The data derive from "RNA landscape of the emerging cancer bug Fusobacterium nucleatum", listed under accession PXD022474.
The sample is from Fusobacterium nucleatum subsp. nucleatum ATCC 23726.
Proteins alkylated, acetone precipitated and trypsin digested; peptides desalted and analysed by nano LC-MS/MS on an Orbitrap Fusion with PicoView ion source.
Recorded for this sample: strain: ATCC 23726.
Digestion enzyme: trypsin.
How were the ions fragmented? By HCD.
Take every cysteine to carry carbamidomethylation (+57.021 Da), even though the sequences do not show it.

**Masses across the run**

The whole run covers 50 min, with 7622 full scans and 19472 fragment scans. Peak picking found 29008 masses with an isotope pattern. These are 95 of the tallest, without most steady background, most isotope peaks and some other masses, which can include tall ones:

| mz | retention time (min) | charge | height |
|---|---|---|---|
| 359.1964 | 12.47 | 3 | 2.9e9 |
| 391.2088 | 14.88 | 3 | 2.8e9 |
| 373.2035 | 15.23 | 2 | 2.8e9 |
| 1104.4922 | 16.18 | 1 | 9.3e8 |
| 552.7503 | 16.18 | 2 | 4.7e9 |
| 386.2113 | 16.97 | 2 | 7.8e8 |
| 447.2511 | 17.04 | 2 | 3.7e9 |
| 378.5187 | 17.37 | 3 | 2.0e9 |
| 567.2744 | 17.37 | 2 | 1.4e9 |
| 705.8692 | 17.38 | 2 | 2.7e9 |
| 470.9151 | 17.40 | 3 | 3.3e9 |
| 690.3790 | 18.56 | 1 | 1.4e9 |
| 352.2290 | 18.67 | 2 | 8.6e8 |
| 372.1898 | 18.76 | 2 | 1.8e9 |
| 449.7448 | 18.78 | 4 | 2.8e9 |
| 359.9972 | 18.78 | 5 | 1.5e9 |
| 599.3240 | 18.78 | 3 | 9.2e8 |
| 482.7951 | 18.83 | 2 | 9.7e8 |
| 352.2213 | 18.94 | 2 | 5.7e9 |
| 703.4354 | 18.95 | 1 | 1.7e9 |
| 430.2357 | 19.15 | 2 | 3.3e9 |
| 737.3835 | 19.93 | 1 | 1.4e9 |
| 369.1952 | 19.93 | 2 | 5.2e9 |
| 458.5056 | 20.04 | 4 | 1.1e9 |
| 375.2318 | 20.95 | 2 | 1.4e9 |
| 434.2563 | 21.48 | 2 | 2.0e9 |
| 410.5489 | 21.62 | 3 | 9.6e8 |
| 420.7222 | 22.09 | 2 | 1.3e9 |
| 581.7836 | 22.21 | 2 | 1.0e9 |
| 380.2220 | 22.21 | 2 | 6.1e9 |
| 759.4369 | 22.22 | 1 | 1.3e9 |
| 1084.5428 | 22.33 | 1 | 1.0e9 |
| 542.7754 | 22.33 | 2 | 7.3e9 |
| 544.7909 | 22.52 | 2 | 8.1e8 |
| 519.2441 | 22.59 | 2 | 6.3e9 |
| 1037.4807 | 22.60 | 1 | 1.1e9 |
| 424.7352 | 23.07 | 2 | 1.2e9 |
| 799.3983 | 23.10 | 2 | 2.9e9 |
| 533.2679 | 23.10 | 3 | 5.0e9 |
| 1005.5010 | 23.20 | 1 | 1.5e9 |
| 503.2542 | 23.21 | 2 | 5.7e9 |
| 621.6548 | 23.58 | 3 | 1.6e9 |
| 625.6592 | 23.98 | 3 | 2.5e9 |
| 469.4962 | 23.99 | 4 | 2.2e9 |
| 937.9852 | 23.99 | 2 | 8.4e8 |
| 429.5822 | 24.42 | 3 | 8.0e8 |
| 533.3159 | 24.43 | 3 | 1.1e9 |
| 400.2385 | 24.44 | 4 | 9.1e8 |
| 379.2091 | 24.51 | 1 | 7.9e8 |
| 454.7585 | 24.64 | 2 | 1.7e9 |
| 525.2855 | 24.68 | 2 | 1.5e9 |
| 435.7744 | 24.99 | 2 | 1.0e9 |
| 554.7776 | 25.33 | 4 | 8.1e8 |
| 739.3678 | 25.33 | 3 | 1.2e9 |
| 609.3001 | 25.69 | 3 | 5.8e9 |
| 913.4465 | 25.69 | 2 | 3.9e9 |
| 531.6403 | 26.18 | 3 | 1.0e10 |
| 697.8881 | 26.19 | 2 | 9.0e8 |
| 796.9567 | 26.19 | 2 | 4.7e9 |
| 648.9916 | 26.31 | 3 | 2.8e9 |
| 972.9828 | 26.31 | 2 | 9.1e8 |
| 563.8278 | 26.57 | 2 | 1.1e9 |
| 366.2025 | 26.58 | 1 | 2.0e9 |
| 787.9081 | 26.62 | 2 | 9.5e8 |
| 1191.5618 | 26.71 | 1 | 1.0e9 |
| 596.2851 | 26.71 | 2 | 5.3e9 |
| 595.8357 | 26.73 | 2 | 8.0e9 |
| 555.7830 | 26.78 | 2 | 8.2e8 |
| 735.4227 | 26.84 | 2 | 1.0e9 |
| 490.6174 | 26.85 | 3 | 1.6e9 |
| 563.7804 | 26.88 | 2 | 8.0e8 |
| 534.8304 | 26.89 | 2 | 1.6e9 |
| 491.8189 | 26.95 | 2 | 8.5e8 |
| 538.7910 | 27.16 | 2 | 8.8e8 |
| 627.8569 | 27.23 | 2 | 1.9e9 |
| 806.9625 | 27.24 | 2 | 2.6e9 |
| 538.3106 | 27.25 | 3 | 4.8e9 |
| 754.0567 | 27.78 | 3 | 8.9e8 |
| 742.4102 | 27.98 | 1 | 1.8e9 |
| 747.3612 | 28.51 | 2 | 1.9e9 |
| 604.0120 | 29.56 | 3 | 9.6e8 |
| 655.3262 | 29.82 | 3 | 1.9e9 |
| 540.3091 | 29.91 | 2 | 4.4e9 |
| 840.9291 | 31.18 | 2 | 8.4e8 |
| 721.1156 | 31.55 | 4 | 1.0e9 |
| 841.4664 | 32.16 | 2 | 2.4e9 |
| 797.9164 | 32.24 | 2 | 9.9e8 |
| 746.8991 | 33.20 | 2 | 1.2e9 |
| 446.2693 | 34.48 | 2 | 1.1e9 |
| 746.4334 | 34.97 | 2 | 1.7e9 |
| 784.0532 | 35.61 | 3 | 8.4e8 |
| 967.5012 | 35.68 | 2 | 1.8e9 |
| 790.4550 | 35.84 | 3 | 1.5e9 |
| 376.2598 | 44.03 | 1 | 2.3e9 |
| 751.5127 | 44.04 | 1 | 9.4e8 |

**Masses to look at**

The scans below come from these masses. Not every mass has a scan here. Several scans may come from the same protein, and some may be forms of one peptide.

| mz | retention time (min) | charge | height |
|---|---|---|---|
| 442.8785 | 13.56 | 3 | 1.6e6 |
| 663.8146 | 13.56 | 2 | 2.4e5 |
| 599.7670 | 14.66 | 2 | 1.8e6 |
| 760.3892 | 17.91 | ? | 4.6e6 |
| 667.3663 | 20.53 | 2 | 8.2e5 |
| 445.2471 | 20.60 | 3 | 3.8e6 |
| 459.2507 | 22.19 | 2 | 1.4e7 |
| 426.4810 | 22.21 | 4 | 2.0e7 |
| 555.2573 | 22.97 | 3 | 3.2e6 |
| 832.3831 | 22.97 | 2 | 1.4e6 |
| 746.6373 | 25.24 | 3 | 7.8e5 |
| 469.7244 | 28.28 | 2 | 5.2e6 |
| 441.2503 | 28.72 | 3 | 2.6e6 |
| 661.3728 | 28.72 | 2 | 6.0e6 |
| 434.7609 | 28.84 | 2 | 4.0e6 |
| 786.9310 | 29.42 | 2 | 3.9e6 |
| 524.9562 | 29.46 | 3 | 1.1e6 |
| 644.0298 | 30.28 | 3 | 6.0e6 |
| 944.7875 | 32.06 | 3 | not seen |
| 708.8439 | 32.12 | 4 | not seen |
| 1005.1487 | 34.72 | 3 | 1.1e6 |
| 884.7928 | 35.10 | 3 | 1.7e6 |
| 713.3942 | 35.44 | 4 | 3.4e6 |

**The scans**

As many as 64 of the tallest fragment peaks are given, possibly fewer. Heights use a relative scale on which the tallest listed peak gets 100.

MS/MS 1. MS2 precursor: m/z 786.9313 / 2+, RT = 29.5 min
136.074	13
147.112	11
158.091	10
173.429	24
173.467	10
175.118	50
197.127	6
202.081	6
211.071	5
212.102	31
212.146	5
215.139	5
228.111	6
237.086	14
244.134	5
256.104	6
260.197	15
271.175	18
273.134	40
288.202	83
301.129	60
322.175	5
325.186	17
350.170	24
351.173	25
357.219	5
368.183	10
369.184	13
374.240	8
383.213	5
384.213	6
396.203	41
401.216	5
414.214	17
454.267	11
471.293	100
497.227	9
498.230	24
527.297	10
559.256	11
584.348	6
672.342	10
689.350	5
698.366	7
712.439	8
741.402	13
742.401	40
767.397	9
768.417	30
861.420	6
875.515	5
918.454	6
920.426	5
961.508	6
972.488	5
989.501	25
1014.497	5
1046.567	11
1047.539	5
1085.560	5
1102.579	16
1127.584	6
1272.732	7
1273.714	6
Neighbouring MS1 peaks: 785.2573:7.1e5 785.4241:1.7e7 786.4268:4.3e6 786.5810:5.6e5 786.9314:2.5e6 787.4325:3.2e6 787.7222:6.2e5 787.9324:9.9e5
Likeliest peptide: HYLLGNYGAIPNLK
Probability: 99%
Explained peaks: y4 at 471.293, b2 at 301.129, b3-H2O at 396.203, a2 at 273.134, int(PN) at 212.102, b9 at 989.501, b3 at 414.214, int(IPN) at 325.186, b10 at 1102.579, y2 at 260.197, Y immonium at 136.074, y1 at 147.112, y4-NH3 at 454.267, y10 at 1046.567, b4 at 527.297, y3 at 374.240, y7 at 712.439, b6 at 698.366, y12 at 1272.732, b7 at 861.420, b8 at 918.454, y3-NH3 at 357.219, y8 at 875.515, b10-NH3 at 1085.560

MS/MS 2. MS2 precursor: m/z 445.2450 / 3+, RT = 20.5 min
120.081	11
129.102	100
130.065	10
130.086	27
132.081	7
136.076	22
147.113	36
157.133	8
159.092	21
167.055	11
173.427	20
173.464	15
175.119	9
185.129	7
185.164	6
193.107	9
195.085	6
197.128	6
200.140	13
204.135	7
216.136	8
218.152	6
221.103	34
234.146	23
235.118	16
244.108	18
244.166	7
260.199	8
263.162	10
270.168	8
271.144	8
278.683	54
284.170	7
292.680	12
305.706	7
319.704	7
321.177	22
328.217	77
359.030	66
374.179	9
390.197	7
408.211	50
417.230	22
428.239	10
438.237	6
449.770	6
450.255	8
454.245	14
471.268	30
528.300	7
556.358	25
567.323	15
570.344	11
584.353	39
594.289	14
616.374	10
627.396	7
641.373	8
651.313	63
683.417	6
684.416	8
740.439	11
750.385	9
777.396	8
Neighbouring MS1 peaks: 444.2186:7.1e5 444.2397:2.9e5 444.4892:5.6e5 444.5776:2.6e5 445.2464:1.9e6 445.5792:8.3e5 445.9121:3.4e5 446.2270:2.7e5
Likeliest peptide: KRGELVGWSSSK
Probability: 99%
Explained peaks: y1-H2O at 129.102, y6 at 651.313, y4 at 408.211, b5 at 584.353, y1 at 147.113, b4 at 471.268, y1-NH3 at 130.086, a5 at 556.358, y2 at 234.146, y3 at 321.177, W immonium at 159.092, b5-NH3 at 567.323, b4-NH3 at 454.245, y5 at 594.289, b5++ at 292.680, b7 at 740.439, y7 at 750.385, y2-H2O at 216.136, y4-H2O at 390.197, b5-NH3++ at 284.170, b6 at 683.417

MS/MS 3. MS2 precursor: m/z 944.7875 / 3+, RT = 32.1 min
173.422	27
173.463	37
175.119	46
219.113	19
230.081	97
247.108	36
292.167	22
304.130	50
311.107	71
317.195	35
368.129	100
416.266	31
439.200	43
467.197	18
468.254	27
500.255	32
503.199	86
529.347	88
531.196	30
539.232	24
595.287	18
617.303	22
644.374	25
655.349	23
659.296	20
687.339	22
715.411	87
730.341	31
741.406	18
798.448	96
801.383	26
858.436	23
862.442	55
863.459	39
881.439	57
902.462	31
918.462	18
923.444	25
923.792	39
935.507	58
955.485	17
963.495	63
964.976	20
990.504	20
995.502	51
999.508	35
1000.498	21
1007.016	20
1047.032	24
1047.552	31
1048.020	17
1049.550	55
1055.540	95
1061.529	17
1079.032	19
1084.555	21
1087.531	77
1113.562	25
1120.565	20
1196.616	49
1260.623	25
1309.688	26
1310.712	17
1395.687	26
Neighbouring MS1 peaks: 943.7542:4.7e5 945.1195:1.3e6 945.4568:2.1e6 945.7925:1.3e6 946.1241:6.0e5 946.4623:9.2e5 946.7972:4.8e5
Likeliest peptide: YM[Oxidation]GYKPSPLSGFDLFNHM[Oxidation]ADIVAAR
Probability: 99%
Explained peaks: b3 at 368.129, y8-CH4SO at 798.448, y20-CH4SO++ at 1055.540, y5 at 529.347, y7 at 715.411, a4 at 503.199, y20++ at 1087.531, b2 at 311.107, y18-CH4SO++ at 963.495, y9-CH4SO at 935.507, y16-H2O++ at 881.439, y10-CH4SO at 1049.550, y8 at 862.442, y18++ at 995.502, b3-CH4SO at 304.130, y11-CH4SO at 1196.616, y1 at 175.119, b2-CH4SO at 247.108, y3 at 317.195, y9 at 999.508, y9++ at 500.255, y4 at 416.266, b13++ at 730.341, b4 at 531.196, y6 at 644.374, y11 at 1260.623, y10 at 1113.562, b5 at 659.296, y20-NH3++ at 1079.032, b5-CH4SO at 595.287, b4-CH4SO at 467.197

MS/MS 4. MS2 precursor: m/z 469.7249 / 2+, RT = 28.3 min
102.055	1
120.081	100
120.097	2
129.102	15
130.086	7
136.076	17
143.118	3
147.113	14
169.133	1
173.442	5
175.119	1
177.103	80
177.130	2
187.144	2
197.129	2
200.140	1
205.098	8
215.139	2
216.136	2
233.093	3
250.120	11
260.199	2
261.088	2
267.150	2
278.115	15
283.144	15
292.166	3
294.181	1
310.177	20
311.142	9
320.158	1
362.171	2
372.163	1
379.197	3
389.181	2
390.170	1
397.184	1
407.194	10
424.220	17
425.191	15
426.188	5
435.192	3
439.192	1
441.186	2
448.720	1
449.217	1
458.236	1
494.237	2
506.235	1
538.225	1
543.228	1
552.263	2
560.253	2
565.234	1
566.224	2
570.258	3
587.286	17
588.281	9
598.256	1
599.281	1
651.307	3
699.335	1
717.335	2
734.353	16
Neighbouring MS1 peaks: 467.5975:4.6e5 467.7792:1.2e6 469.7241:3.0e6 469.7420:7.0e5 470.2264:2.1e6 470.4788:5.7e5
Likeliest peptide: GFFYNYK
Probability: 99%
Explained peaks: F immonium at 120.081, a2 at 177.103, y2 at 310.177, y3 at 424.220, Y immonium at 136.076, y4 at 587.286, y5 at 734.353, int(YN) at 278.115, int(FY-CO) at 283.144, y1-H2O at 129.102, y1 at 147.113, int(YN-CO) at 250.120, y3-NH3 at 407.194, int(FY) at 311.142, b2 at 205.098, y1-NH3 at 130.086, y2-H2O at 292.166, y4-NH3 at 570.258

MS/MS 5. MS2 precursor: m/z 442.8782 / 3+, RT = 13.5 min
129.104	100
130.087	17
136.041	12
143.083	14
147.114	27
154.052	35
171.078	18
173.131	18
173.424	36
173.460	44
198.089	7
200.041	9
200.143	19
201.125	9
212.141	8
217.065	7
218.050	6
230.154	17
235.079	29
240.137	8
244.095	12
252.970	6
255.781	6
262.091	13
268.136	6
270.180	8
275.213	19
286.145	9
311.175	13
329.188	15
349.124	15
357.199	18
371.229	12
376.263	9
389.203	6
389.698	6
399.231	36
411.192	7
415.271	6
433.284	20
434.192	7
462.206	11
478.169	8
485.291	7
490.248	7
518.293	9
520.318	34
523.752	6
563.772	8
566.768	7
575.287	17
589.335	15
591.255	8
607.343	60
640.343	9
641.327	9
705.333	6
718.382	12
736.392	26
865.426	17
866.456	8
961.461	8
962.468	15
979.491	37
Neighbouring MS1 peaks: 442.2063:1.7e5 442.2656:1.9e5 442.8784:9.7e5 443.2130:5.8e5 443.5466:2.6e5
Likeliest peptide: ISM[Oxidation]NEESSGTKK
Probability: 99%
Explained peaks: y1-H2O at 129.104, y6 at 607.343, y9 at 979.491, y5 at 520.318, y1 at 147.114, y7 at 736.392, y4 at 433.284, y2 at 275.213, a2 at 173.131, y8 at 865.426, y1-NH3 at 130.087, y9-NH3 at 962.468, int(SM[Oxidation]N) at 349.124, y6-H2O at 589.335, y7-H2O at 718.382, b4 at 462.206, b2 at 201.125, y3 at 376.263, y9-H2O at 961.461, int(SM[Oxidation]NE) at 478.169, b5 at 591.255, y10++ at 563.772, y9++ at 490.248, y4-H2O at 415.271

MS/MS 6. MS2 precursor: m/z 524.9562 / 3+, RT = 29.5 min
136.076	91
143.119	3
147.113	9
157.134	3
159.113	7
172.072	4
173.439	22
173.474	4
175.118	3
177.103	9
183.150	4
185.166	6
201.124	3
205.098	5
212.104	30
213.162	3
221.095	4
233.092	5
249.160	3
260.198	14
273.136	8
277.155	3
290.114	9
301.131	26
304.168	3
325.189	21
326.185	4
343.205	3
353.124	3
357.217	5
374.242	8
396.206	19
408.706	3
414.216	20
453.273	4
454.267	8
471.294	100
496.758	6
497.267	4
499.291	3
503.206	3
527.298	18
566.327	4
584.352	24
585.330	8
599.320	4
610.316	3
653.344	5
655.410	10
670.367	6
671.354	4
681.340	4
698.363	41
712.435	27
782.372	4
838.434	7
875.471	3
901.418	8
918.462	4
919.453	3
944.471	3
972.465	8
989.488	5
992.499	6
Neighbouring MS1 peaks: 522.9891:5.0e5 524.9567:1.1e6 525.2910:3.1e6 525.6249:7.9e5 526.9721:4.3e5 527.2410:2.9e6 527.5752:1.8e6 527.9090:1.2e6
The same neutral mass as scan 1, in a different charge state and at about the same time. Recurring here: that scan's b6, b8, b9, y1, y2, y3, y4 and y7.
Likeliest peptide: HYLLGNYGAIPNLK
Probability: 99%
Explained peaks: y4 at 471.294, Y immonium at 136.076, b6 at 698.363, int(PN) at 212.104, y7 at 712.435, b2 at 301.131, int(IPN) at 325.189, b3 at 414.216, b3-H2O at 396.206, b4 at 527.298, y2 at 260.198, y6 at 655.410, y1 at 147.113, a2 at 273.136, y3 at 374.242, b9-NH3 at 972.465, y4-NH3 at 454.267, b8-NH3 at 901.418, a6 at 670.367, b9 at 989.488, y3-NH3 at 357.217, b8 at 918.462, int(YG) at 221.095, b6-NH3 at 681.340, int(GN) at 172.072, int(YL-CO) at 249.160, int(YL) at 277.155

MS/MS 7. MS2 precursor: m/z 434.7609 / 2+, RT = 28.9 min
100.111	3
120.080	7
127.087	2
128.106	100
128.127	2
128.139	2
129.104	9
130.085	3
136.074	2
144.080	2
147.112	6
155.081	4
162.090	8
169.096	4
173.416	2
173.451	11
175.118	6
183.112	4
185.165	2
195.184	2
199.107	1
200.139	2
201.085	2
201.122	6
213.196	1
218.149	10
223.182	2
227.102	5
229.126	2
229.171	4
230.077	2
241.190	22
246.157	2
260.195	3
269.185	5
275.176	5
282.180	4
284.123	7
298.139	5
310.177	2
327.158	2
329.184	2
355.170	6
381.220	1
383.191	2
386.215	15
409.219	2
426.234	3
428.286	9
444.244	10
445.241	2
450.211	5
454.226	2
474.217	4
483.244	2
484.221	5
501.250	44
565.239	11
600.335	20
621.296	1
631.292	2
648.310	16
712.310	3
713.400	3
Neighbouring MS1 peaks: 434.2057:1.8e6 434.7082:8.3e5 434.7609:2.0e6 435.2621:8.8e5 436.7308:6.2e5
Likeliest peptide: unassigned

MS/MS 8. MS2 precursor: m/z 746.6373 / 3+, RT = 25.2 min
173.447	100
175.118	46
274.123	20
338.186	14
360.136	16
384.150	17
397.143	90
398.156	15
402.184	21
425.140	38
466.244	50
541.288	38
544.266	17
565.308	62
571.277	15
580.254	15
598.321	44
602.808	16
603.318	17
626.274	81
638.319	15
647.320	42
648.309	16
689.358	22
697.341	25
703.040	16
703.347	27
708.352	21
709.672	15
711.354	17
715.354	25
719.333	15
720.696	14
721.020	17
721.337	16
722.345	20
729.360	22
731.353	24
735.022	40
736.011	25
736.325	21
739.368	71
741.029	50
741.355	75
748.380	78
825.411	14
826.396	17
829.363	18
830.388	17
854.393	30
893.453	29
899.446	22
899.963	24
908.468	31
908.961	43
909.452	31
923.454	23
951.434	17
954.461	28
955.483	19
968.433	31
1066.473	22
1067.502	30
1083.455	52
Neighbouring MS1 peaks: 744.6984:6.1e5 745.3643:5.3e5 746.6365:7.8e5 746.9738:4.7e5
Likeliest peptide: LCQAAEDM[Oxidation]GYDNDICGYAR
Probability: 99%
Explained peaks: y5 at 626.274, y6 at 739.368, y9 at 1083.455, y4 at 466.244, y1 at 175.118, y8 at 968.433, y7 at 854.393, b3 at 402.184, b2 at 274.123, y6-NH3 at 722.345, b5 at 544.266, int(CQA) at 360.136

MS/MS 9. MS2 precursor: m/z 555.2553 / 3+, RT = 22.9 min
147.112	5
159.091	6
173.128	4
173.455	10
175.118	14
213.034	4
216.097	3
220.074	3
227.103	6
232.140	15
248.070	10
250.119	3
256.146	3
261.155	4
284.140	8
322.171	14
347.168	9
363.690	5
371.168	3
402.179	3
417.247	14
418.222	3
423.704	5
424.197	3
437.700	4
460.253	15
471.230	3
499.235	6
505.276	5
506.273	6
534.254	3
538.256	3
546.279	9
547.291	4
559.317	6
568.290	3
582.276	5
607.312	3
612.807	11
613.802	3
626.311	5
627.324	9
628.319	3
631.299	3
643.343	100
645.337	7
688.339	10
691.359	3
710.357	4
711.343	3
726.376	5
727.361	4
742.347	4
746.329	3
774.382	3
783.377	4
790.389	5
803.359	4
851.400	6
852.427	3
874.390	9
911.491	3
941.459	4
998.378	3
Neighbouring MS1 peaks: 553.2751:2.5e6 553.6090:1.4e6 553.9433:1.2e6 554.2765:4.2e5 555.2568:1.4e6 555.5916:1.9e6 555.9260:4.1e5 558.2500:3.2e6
Likeliest peptide: SCKPWSGAM[Oxidation]PEIER
Probability: 99%
Explained peaks: y5 at 643.343, y3 at 417.247, y1 at 175.118, y5++ at 322.171, b2 at 248.070, b8 at 874.390, int(PW) at 284.140, W immonium at 159.091, int(PWSGA) at 499.235, int(PE) at 227.103, y6-CH4SO at 726.376, y6 at 790.389, y5-NH3 at 626.311, b7 at 803.359, b8++ at 437.700, int(PW-CO) at 256.146, a2 at 220.074, b7++ at 402.179, b6 at 746.329, int(SGA) at 216.097

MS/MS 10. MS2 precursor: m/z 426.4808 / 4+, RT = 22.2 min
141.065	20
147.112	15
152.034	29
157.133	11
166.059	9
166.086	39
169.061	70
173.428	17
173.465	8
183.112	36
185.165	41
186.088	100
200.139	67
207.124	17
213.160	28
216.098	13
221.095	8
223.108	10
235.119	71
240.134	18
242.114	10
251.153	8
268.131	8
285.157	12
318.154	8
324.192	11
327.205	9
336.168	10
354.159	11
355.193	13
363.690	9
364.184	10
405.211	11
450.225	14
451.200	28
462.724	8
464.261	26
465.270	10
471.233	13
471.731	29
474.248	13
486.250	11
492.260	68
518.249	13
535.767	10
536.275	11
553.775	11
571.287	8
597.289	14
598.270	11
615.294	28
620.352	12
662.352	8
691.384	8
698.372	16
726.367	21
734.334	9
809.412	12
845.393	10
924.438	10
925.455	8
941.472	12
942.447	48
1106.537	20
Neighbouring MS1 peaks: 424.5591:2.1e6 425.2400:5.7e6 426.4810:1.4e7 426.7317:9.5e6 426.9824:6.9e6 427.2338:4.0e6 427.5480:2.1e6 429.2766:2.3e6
Likeliest peptide: unassigned

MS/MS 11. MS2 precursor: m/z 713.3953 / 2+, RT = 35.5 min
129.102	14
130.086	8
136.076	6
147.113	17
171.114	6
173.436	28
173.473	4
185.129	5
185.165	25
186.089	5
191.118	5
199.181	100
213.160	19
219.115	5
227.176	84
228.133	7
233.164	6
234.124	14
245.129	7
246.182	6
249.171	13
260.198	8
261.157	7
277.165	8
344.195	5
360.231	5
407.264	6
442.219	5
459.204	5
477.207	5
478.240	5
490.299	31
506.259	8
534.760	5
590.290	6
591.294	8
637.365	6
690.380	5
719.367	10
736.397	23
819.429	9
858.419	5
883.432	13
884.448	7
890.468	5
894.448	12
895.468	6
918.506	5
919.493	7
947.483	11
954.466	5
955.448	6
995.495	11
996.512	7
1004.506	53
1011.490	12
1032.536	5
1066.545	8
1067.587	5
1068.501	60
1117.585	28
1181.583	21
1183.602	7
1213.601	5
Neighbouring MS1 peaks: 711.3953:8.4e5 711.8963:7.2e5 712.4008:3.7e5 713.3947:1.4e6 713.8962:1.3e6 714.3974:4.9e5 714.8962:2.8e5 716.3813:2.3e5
Likeliest peptide: VLFATGEAFPFVK
Probability: 98%
Explained peaks: y4 at 490.299, a2 at 185.165, b2 at 213.160, y1 at 147.113, y1-H2O at 129.102, y7-H2O at 819.429, y1-NH3 at 130.086, y10 at 1066.545, y5 at 637.365, y2 at 246.182, b3 at 360.231, y11 at 1213.601

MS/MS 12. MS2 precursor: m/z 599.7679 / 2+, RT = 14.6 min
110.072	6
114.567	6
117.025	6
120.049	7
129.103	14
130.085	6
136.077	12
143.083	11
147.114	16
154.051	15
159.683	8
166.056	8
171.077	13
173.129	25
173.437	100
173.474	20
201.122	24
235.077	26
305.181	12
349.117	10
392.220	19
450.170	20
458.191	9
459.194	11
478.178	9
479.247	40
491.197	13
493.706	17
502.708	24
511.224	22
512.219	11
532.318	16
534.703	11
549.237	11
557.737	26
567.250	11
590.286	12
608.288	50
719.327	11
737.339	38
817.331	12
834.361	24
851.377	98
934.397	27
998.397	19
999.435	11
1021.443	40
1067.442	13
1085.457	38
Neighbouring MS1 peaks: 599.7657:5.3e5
Relative to scan 5, this peptide measures about 128.09 Da lighter. Recurring here: that scan's b2 and y1. Moved by the same mass: scan 5's y5 to 392.220 (y4 here), y6 to 479.247 (y5 here), y7 to 608.288 (y6 here), y8 to 737.339 (y7 here).
Likeliest peptide: ISM[Oxidation]NEESSGTK
Probability: 99%
Explained peaks: y8 at 851.377, y6 at 608.288, y10-CH4SO at 1021.443, y5 at 479.247, y10 at 1085.457, y7 at 737.339, int(SM[Oxidation]) at 235.077, a2 at 173.129, b2 at 201.122, y8-NH3 at 834.361, y9 at 998.397, y4 at 392.220, y1 at 147.114, y1-H2O at 129.103, y9-NH3++ at 491.197, y10-H2O at 1067.442, y6-H2O at 590.286, y3 at 305.181, y7-H2O at 719.327, y10-NH3++ at 534.703, int(SM[Oxidation]N) at 349.117, y1-NH3 at 130.085

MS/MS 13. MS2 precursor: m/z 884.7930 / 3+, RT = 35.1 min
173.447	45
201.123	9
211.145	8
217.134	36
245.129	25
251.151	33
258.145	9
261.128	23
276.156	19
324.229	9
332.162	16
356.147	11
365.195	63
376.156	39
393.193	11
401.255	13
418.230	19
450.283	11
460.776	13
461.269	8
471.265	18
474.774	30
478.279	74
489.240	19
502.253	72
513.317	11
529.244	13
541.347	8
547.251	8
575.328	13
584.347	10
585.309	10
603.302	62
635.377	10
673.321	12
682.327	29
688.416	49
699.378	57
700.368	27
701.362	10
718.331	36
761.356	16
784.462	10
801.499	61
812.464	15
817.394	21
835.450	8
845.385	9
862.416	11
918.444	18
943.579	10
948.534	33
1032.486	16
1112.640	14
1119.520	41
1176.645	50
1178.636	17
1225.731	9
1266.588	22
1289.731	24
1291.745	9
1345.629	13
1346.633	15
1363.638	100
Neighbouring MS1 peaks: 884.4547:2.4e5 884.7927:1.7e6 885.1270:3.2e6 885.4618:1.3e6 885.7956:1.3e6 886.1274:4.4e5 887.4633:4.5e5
Likeliest peptide: IHNIPLIM[Oxidation]IDIPFSNTVDTPEEK
Probability: 99%
Explained peaks: y12 at 1363.638, b4 at 478.279, y4 at 502.253, b3 at 365.195, y5 at 603.302, b7 at 801.499, int(PLIM[Oxidation]ID) at 699.378, b10 at 1176.645, b6 at 688.416, y10 at 1119.520, int(M[Oxidation]ID) at 376.156, int(PF-CO) at 217.134, y6 at 718.331, b8 at 948.534, b2 at 251.151, b8++ at 474.774, y12++ at 682.327, int(PF) at 245.129, b11 at 1289.731, int(IM[Oxidation]) at 261.128, y11 at 1266.588, y7 at 817.394, int(IM[Oxidation]ID) at 489.240, y2 at 276.156, int(PLIM[Oxidation]) at 471.265, y8 at 918.444, int(PFS) at 332.162, y9 at 1032.486, y12-H2O isotope at 1346.633, b7++ at 401.255, b5 at 575.328, y12-H2O at 1345.629, y12-H2O++ at 673.321, int(PEE) at 356.147, a4 at 450.283, int(PLIM[Oxidation]I) at 584.347, int(TV) at 201.123, int(IPL) at 324.229, y2-H2O at 258.145, b11-CH4SO at 1225.731, int(PFSNT) at 547.251, int(IP) at 211.145

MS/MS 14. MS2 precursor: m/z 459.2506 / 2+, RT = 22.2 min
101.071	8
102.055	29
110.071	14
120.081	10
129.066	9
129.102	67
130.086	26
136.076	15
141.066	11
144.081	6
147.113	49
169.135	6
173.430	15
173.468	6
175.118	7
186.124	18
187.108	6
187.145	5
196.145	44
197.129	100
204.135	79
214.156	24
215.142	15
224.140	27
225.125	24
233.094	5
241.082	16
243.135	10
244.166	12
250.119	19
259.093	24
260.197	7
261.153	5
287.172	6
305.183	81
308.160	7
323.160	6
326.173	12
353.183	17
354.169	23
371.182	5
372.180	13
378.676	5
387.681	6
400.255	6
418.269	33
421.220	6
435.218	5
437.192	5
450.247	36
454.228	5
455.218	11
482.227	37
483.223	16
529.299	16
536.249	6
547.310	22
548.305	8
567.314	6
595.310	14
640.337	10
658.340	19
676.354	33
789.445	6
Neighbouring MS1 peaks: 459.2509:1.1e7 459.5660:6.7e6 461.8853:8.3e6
Likeliest peptide: QLEELTGK
Probability: 99%
Explained peaks: int(LT-H2O) at 197.129, y3 at 305.183, y2 at 204.135, y1-H2O at 129.102, y1 at 147.113, b4-H2O at 482.227, precursor-H2O++ at 450.247, y6 at 676.354, y4 at 418.269, E immonium at 102.055, b2-H2O at 224.140, y1-NH3 at 130.086, a2 at 214.156, b2-NH3 at 225.125, int(EE) at 259.093, b3-NH3 at 354.169, y5 at 547.310, y6-H2O at 658.340, y2-H2O at 186.124, b3-H2O at 353.183, int(EE-H2O) at 241.082, y5-H2O at 529.299, int(LT) at 215.142, b5-H2O at 595.310, int(LEE) at 372.180, int(LE) at 243.135, a1 at 101.071, y4-H2O at 400.255, y7 at 789.445, y2-NH3 at 187.108, y3-H2O at 287.172, int(LT-CO) at 187.145

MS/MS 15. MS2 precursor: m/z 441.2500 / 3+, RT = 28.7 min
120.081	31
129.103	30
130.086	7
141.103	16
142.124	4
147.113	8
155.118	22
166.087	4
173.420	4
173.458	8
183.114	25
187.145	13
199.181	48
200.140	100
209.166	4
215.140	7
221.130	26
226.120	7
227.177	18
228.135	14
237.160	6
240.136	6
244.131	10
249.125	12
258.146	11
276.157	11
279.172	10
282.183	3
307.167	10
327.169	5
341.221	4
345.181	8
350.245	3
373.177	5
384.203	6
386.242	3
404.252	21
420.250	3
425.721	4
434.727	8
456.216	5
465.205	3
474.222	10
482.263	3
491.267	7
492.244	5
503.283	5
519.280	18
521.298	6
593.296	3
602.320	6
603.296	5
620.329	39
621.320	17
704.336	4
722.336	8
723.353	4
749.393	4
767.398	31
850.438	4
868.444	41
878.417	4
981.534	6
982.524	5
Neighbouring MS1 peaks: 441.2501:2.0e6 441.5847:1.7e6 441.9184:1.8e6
Likeliest peptide: NILLTFTDKEK
Probability: 99%
Explained peaks: a2 at 200.140, int(IL-CO) at 199.181, y7 at 868.444, y5 at 620.329, F immonium at 120.081, y6 at 767.398, y1-H2O at 129.103, int(TF-CO) at 221.130, y3 at 404.252, int(IL) at 227.177, y4 at 519.280, b2 at 228.135, int(LT-CO) at 187.145, int(TF) at 249.125, y2 at 276.157, y2-H2O at 258.146, int(DK) at 244.131, int(TDKE) at 474.222, y1 at 147.113, int(TDK) at 345.181, y7++ at 434.727, int(LT) at 215.140, y8++ at 491.267, y1-NH3 at 130.086, y6++ at 384.203, y8 at 981.534, y5-H2O at 602.320, y5-NH3 at 603.296, int(DKE) at 373.177, int(TDK-H2O) at 327.169, b3 at 341.221, y7-H2O++ at 425.721, y6-H2O at 749.393, y7-H2O at 850.438, y3-H2O at 386.242, y8-H2O++ at 482.263

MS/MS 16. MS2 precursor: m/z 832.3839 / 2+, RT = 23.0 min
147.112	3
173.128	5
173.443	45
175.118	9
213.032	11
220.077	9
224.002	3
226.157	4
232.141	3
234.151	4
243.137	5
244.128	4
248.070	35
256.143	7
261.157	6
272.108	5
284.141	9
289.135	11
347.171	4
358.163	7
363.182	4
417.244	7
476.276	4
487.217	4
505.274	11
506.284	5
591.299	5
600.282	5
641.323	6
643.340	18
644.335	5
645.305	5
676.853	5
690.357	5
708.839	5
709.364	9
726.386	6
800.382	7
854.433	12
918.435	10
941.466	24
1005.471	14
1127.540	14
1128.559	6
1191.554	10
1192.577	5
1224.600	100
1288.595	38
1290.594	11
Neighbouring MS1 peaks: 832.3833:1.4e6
The same neutral mass as scan 9, in a different charge state and at about the same time. The peaks in common include that scan's b2, y1, y3 and y5.
Likeliest peptide: SCKPWSGAM[Oxidation]PEIER
Probability: 99%
Explained peaks: y11-CH4SO at 1224.600, y11 at 1288.595, b2 at 248.070, y9-CH4SO at 941.466, y5 at 643.340, y10-CH4SO at 1127.540, y9 at 1005.471, y8-CH4SO at 854.433, y8 at 918.435, y10 at 1191.554, a2 at 220.077, y1 at 175.118, precursor-CH4SO++ at 800.382, y3 at 417.244, y12++ at 708.839, y12-CH4SO++ at 676.853

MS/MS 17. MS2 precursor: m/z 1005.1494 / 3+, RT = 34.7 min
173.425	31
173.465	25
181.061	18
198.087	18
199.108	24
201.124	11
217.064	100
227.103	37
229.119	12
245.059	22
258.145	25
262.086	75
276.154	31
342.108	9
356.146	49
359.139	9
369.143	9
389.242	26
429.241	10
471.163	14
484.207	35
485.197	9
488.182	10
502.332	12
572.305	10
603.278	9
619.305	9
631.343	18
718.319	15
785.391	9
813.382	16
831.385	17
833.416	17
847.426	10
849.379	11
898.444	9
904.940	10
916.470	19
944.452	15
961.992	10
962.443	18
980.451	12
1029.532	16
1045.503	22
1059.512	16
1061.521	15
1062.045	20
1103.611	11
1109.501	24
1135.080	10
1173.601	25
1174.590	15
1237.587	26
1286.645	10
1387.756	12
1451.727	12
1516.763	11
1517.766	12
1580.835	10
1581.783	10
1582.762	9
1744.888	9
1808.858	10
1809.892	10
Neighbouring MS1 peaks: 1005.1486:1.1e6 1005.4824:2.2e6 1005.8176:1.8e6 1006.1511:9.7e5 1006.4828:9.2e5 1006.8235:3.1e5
Likeliest peptide: M[Oxidation]NPEEQFSLIDIETIKEM[Oxidation]SDELIEK
Probability: 99%
Explained peaks: b2 at 262.086, int(PEE) at 356.146, int(PEEQ) at 484.207, y2 at 276.154, y10 at 1237.587, y3 at 389.242, y10-CH4SO at 1173.601, y2-H2O at 258.145, y9 at 1109.501, b2-NH3 at 245.059, y9-CH4SO at 1045.503, b2-CH4SO at 198.087, y8-H2O at 962.443, y7 at 833.416, b16-NH3++ at 944.452, b4-NH3 at 471.163, y12 at 1451.727, y8 at 980.451, y4 at 502.332, y13-CH4SO isotope at 1517.766, y13-CH4SO at 1516.763, y15++ at 904.940, b4 at 488.182, y19++ at 1135.080, y15 at 1808.858, y14++ at 847.426, y15-CH4SO at 1744.888, b3 at 359.139, b3-NH3 at 342.108, y10++ at 619.305

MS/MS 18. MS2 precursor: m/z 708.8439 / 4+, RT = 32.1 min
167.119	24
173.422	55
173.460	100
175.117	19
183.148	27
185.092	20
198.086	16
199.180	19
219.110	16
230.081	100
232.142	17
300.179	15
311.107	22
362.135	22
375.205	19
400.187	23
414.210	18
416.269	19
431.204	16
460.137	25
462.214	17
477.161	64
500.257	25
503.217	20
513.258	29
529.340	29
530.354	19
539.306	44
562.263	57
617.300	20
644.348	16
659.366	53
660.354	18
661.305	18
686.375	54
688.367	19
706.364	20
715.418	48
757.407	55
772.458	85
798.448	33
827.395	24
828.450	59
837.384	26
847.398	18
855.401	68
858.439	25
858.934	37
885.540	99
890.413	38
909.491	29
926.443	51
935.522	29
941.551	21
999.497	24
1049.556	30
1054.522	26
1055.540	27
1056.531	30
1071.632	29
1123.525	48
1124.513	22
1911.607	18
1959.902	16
Same neutral mass as scan 3, in a different charge state and at about the same time. Recurring here: that scan's b2, y1, y4, y5, y7, y9 and y9++.
Likeliest peptide: YM[Oxidation]GYKPSPLSGFDLFNHM[Oxidation]ADIVAAR
Probability: 90%
Explained peaks: b10-NH3++ at 562.263, b10-NH3 at 1123.525, y7 at 715.418, y16++ at 890.413, y8-CH4SO at 798.448, y5 at 529.340, y9++ at 500.257, y9 at 999.497, b2 at 311.107, y1 at 175.117, y4 at 416.269

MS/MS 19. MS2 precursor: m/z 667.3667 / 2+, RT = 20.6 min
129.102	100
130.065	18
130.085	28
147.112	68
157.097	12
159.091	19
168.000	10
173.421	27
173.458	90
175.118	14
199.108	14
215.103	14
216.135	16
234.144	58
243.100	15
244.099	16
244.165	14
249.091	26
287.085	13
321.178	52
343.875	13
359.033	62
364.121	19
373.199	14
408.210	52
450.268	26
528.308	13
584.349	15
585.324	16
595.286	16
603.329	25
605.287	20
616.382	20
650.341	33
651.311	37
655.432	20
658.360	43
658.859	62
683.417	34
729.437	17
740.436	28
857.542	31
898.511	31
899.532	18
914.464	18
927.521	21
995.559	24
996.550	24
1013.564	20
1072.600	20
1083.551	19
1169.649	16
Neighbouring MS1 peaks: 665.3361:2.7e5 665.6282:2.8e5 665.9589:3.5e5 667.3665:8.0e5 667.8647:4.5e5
The same neutral mass as scan 2, in a different charge state and at about the same time. Shared peaks include scan 2's b5, b6, b7, y1, y2, y3, y4 and y6.
Likeliest peptide: KRGELVGWSSSK
Probability: 99%
Explained peaks: y1-H2O at 129.102, y1 at 147.112, precursor-NH3++ at 658.859, y2 at 234.144, y3 at 321.178, y4 at 408.210, precursor-H2O++ at 658.360, y6 at 651.311, b6 at 683.417, b7 at 740.436, y1-NH3 at 130.085, y11++ at 603.329, b9-H2O at 995.559, b9 at 1013.564, W immonium at 159.091, b10-NH3 at 1083.551, y2-H2O at 216.135, b5 at 584.349, int(VG) at 157.097

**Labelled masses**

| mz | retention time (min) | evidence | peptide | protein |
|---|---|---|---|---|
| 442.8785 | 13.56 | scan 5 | ISM[Oxidation]NEESSGTKK | ATPase AAA-type core domain-containing protein (D5RD46) |
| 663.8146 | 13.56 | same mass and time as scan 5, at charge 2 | ISM[Oxidation]NEESSGTKK | ATPase AAA-type core domain-containing protein (D5RD46) |
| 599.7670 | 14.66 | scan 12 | ISM[Oxidation]NEESSGTK | ATPase AAA-type core domain-containing protein (D5RD46) |
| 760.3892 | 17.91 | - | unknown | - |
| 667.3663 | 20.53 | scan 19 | KRGELVGWSSSK | fldB |
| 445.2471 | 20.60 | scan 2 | KRGELVGWSSSK | fldB |
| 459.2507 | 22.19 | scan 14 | QLEELTGK | fldB |
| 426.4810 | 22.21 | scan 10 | unknown | - |
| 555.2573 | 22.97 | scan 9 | SCKPWSGAM[Oxidation]PEIER | fldB |
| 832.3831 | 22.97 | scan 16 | SCKPWSGAM[Oxidation]PEIER | fldB |
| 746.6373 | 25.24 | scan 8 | LCQAAEDM[Oxidation]GYDNDICGYAR | fldB |
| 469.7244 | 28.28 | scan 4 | GFFYNYK | Heptosyltransferase (D5RA34) |
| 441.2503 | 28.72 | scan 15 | NILLTFTDKEK | ATPase AAA-type core domain-containing protein (D5RD46) |
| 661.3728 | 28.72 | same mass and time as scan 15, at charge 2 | NILLTFTDKEK | ATPase AAA-type core domain-containing protein (D5RD46) |
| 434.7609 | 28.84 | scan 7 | unknown | - |
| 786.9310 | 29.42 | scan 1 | HYLLGNYGAIPNLK | ATPase AAA-type core domain-containing protein (D5RD46) |
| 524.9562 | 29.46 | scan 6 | HYLLGNYGAIPNLK | ATPase AAA-type core domain-containing protein (D5RD46) |
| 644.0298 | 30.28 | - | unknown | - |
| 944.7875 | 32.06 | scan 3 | YM[Oxidation]GYKPSPLSGFDLFNHM[Oxidation]ADIVAAR | fldB |
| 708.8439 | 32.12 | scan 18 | YM[Oxidation]GYKPSPLSGFDLFNHM[Oxidation]ADIVAAR | fldB |
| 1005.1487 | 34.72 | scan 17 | M[Oxidation]NPEEQFSLIDIETIKEM[Oxidation]SDELIEK | Heptosyltransferase (D5RA34) |
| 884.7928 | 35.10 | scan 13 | IHNIPLIM[Oxidation]IDIPFSNTVDTPEEK | fldB |
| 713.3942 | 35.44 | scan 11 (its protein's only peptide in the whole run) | VLFATGEAFPFVK | glgA (rests on one peptide) |

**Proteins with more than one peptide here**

- Scans 1, 5, 6, 12 and 15: 4 peptides of ATPase AAA-type core domain-containing protein (HMPREF0397_1131, D5RD46). These scans cover residues 284-295, 329-339 and 401-414 of its 420 residues.
- Scans 2, 3, 8, 9, 13, 14, 16, 18 and 19: 6 peptides of R-phenyllactate dehydratase, medium subunit (fldB, D5RC20). These scans cover residues 42-53, 85-103, 145-167, 181-188, 215-239 and 357-370 of its 442 residues.
- Scans 4 and 17: 2 peptides of Heptosyltransferase (HMPREF0397_0069, D5RA34). These scans cover residues 121-127 and 330-354 of its 358 residues.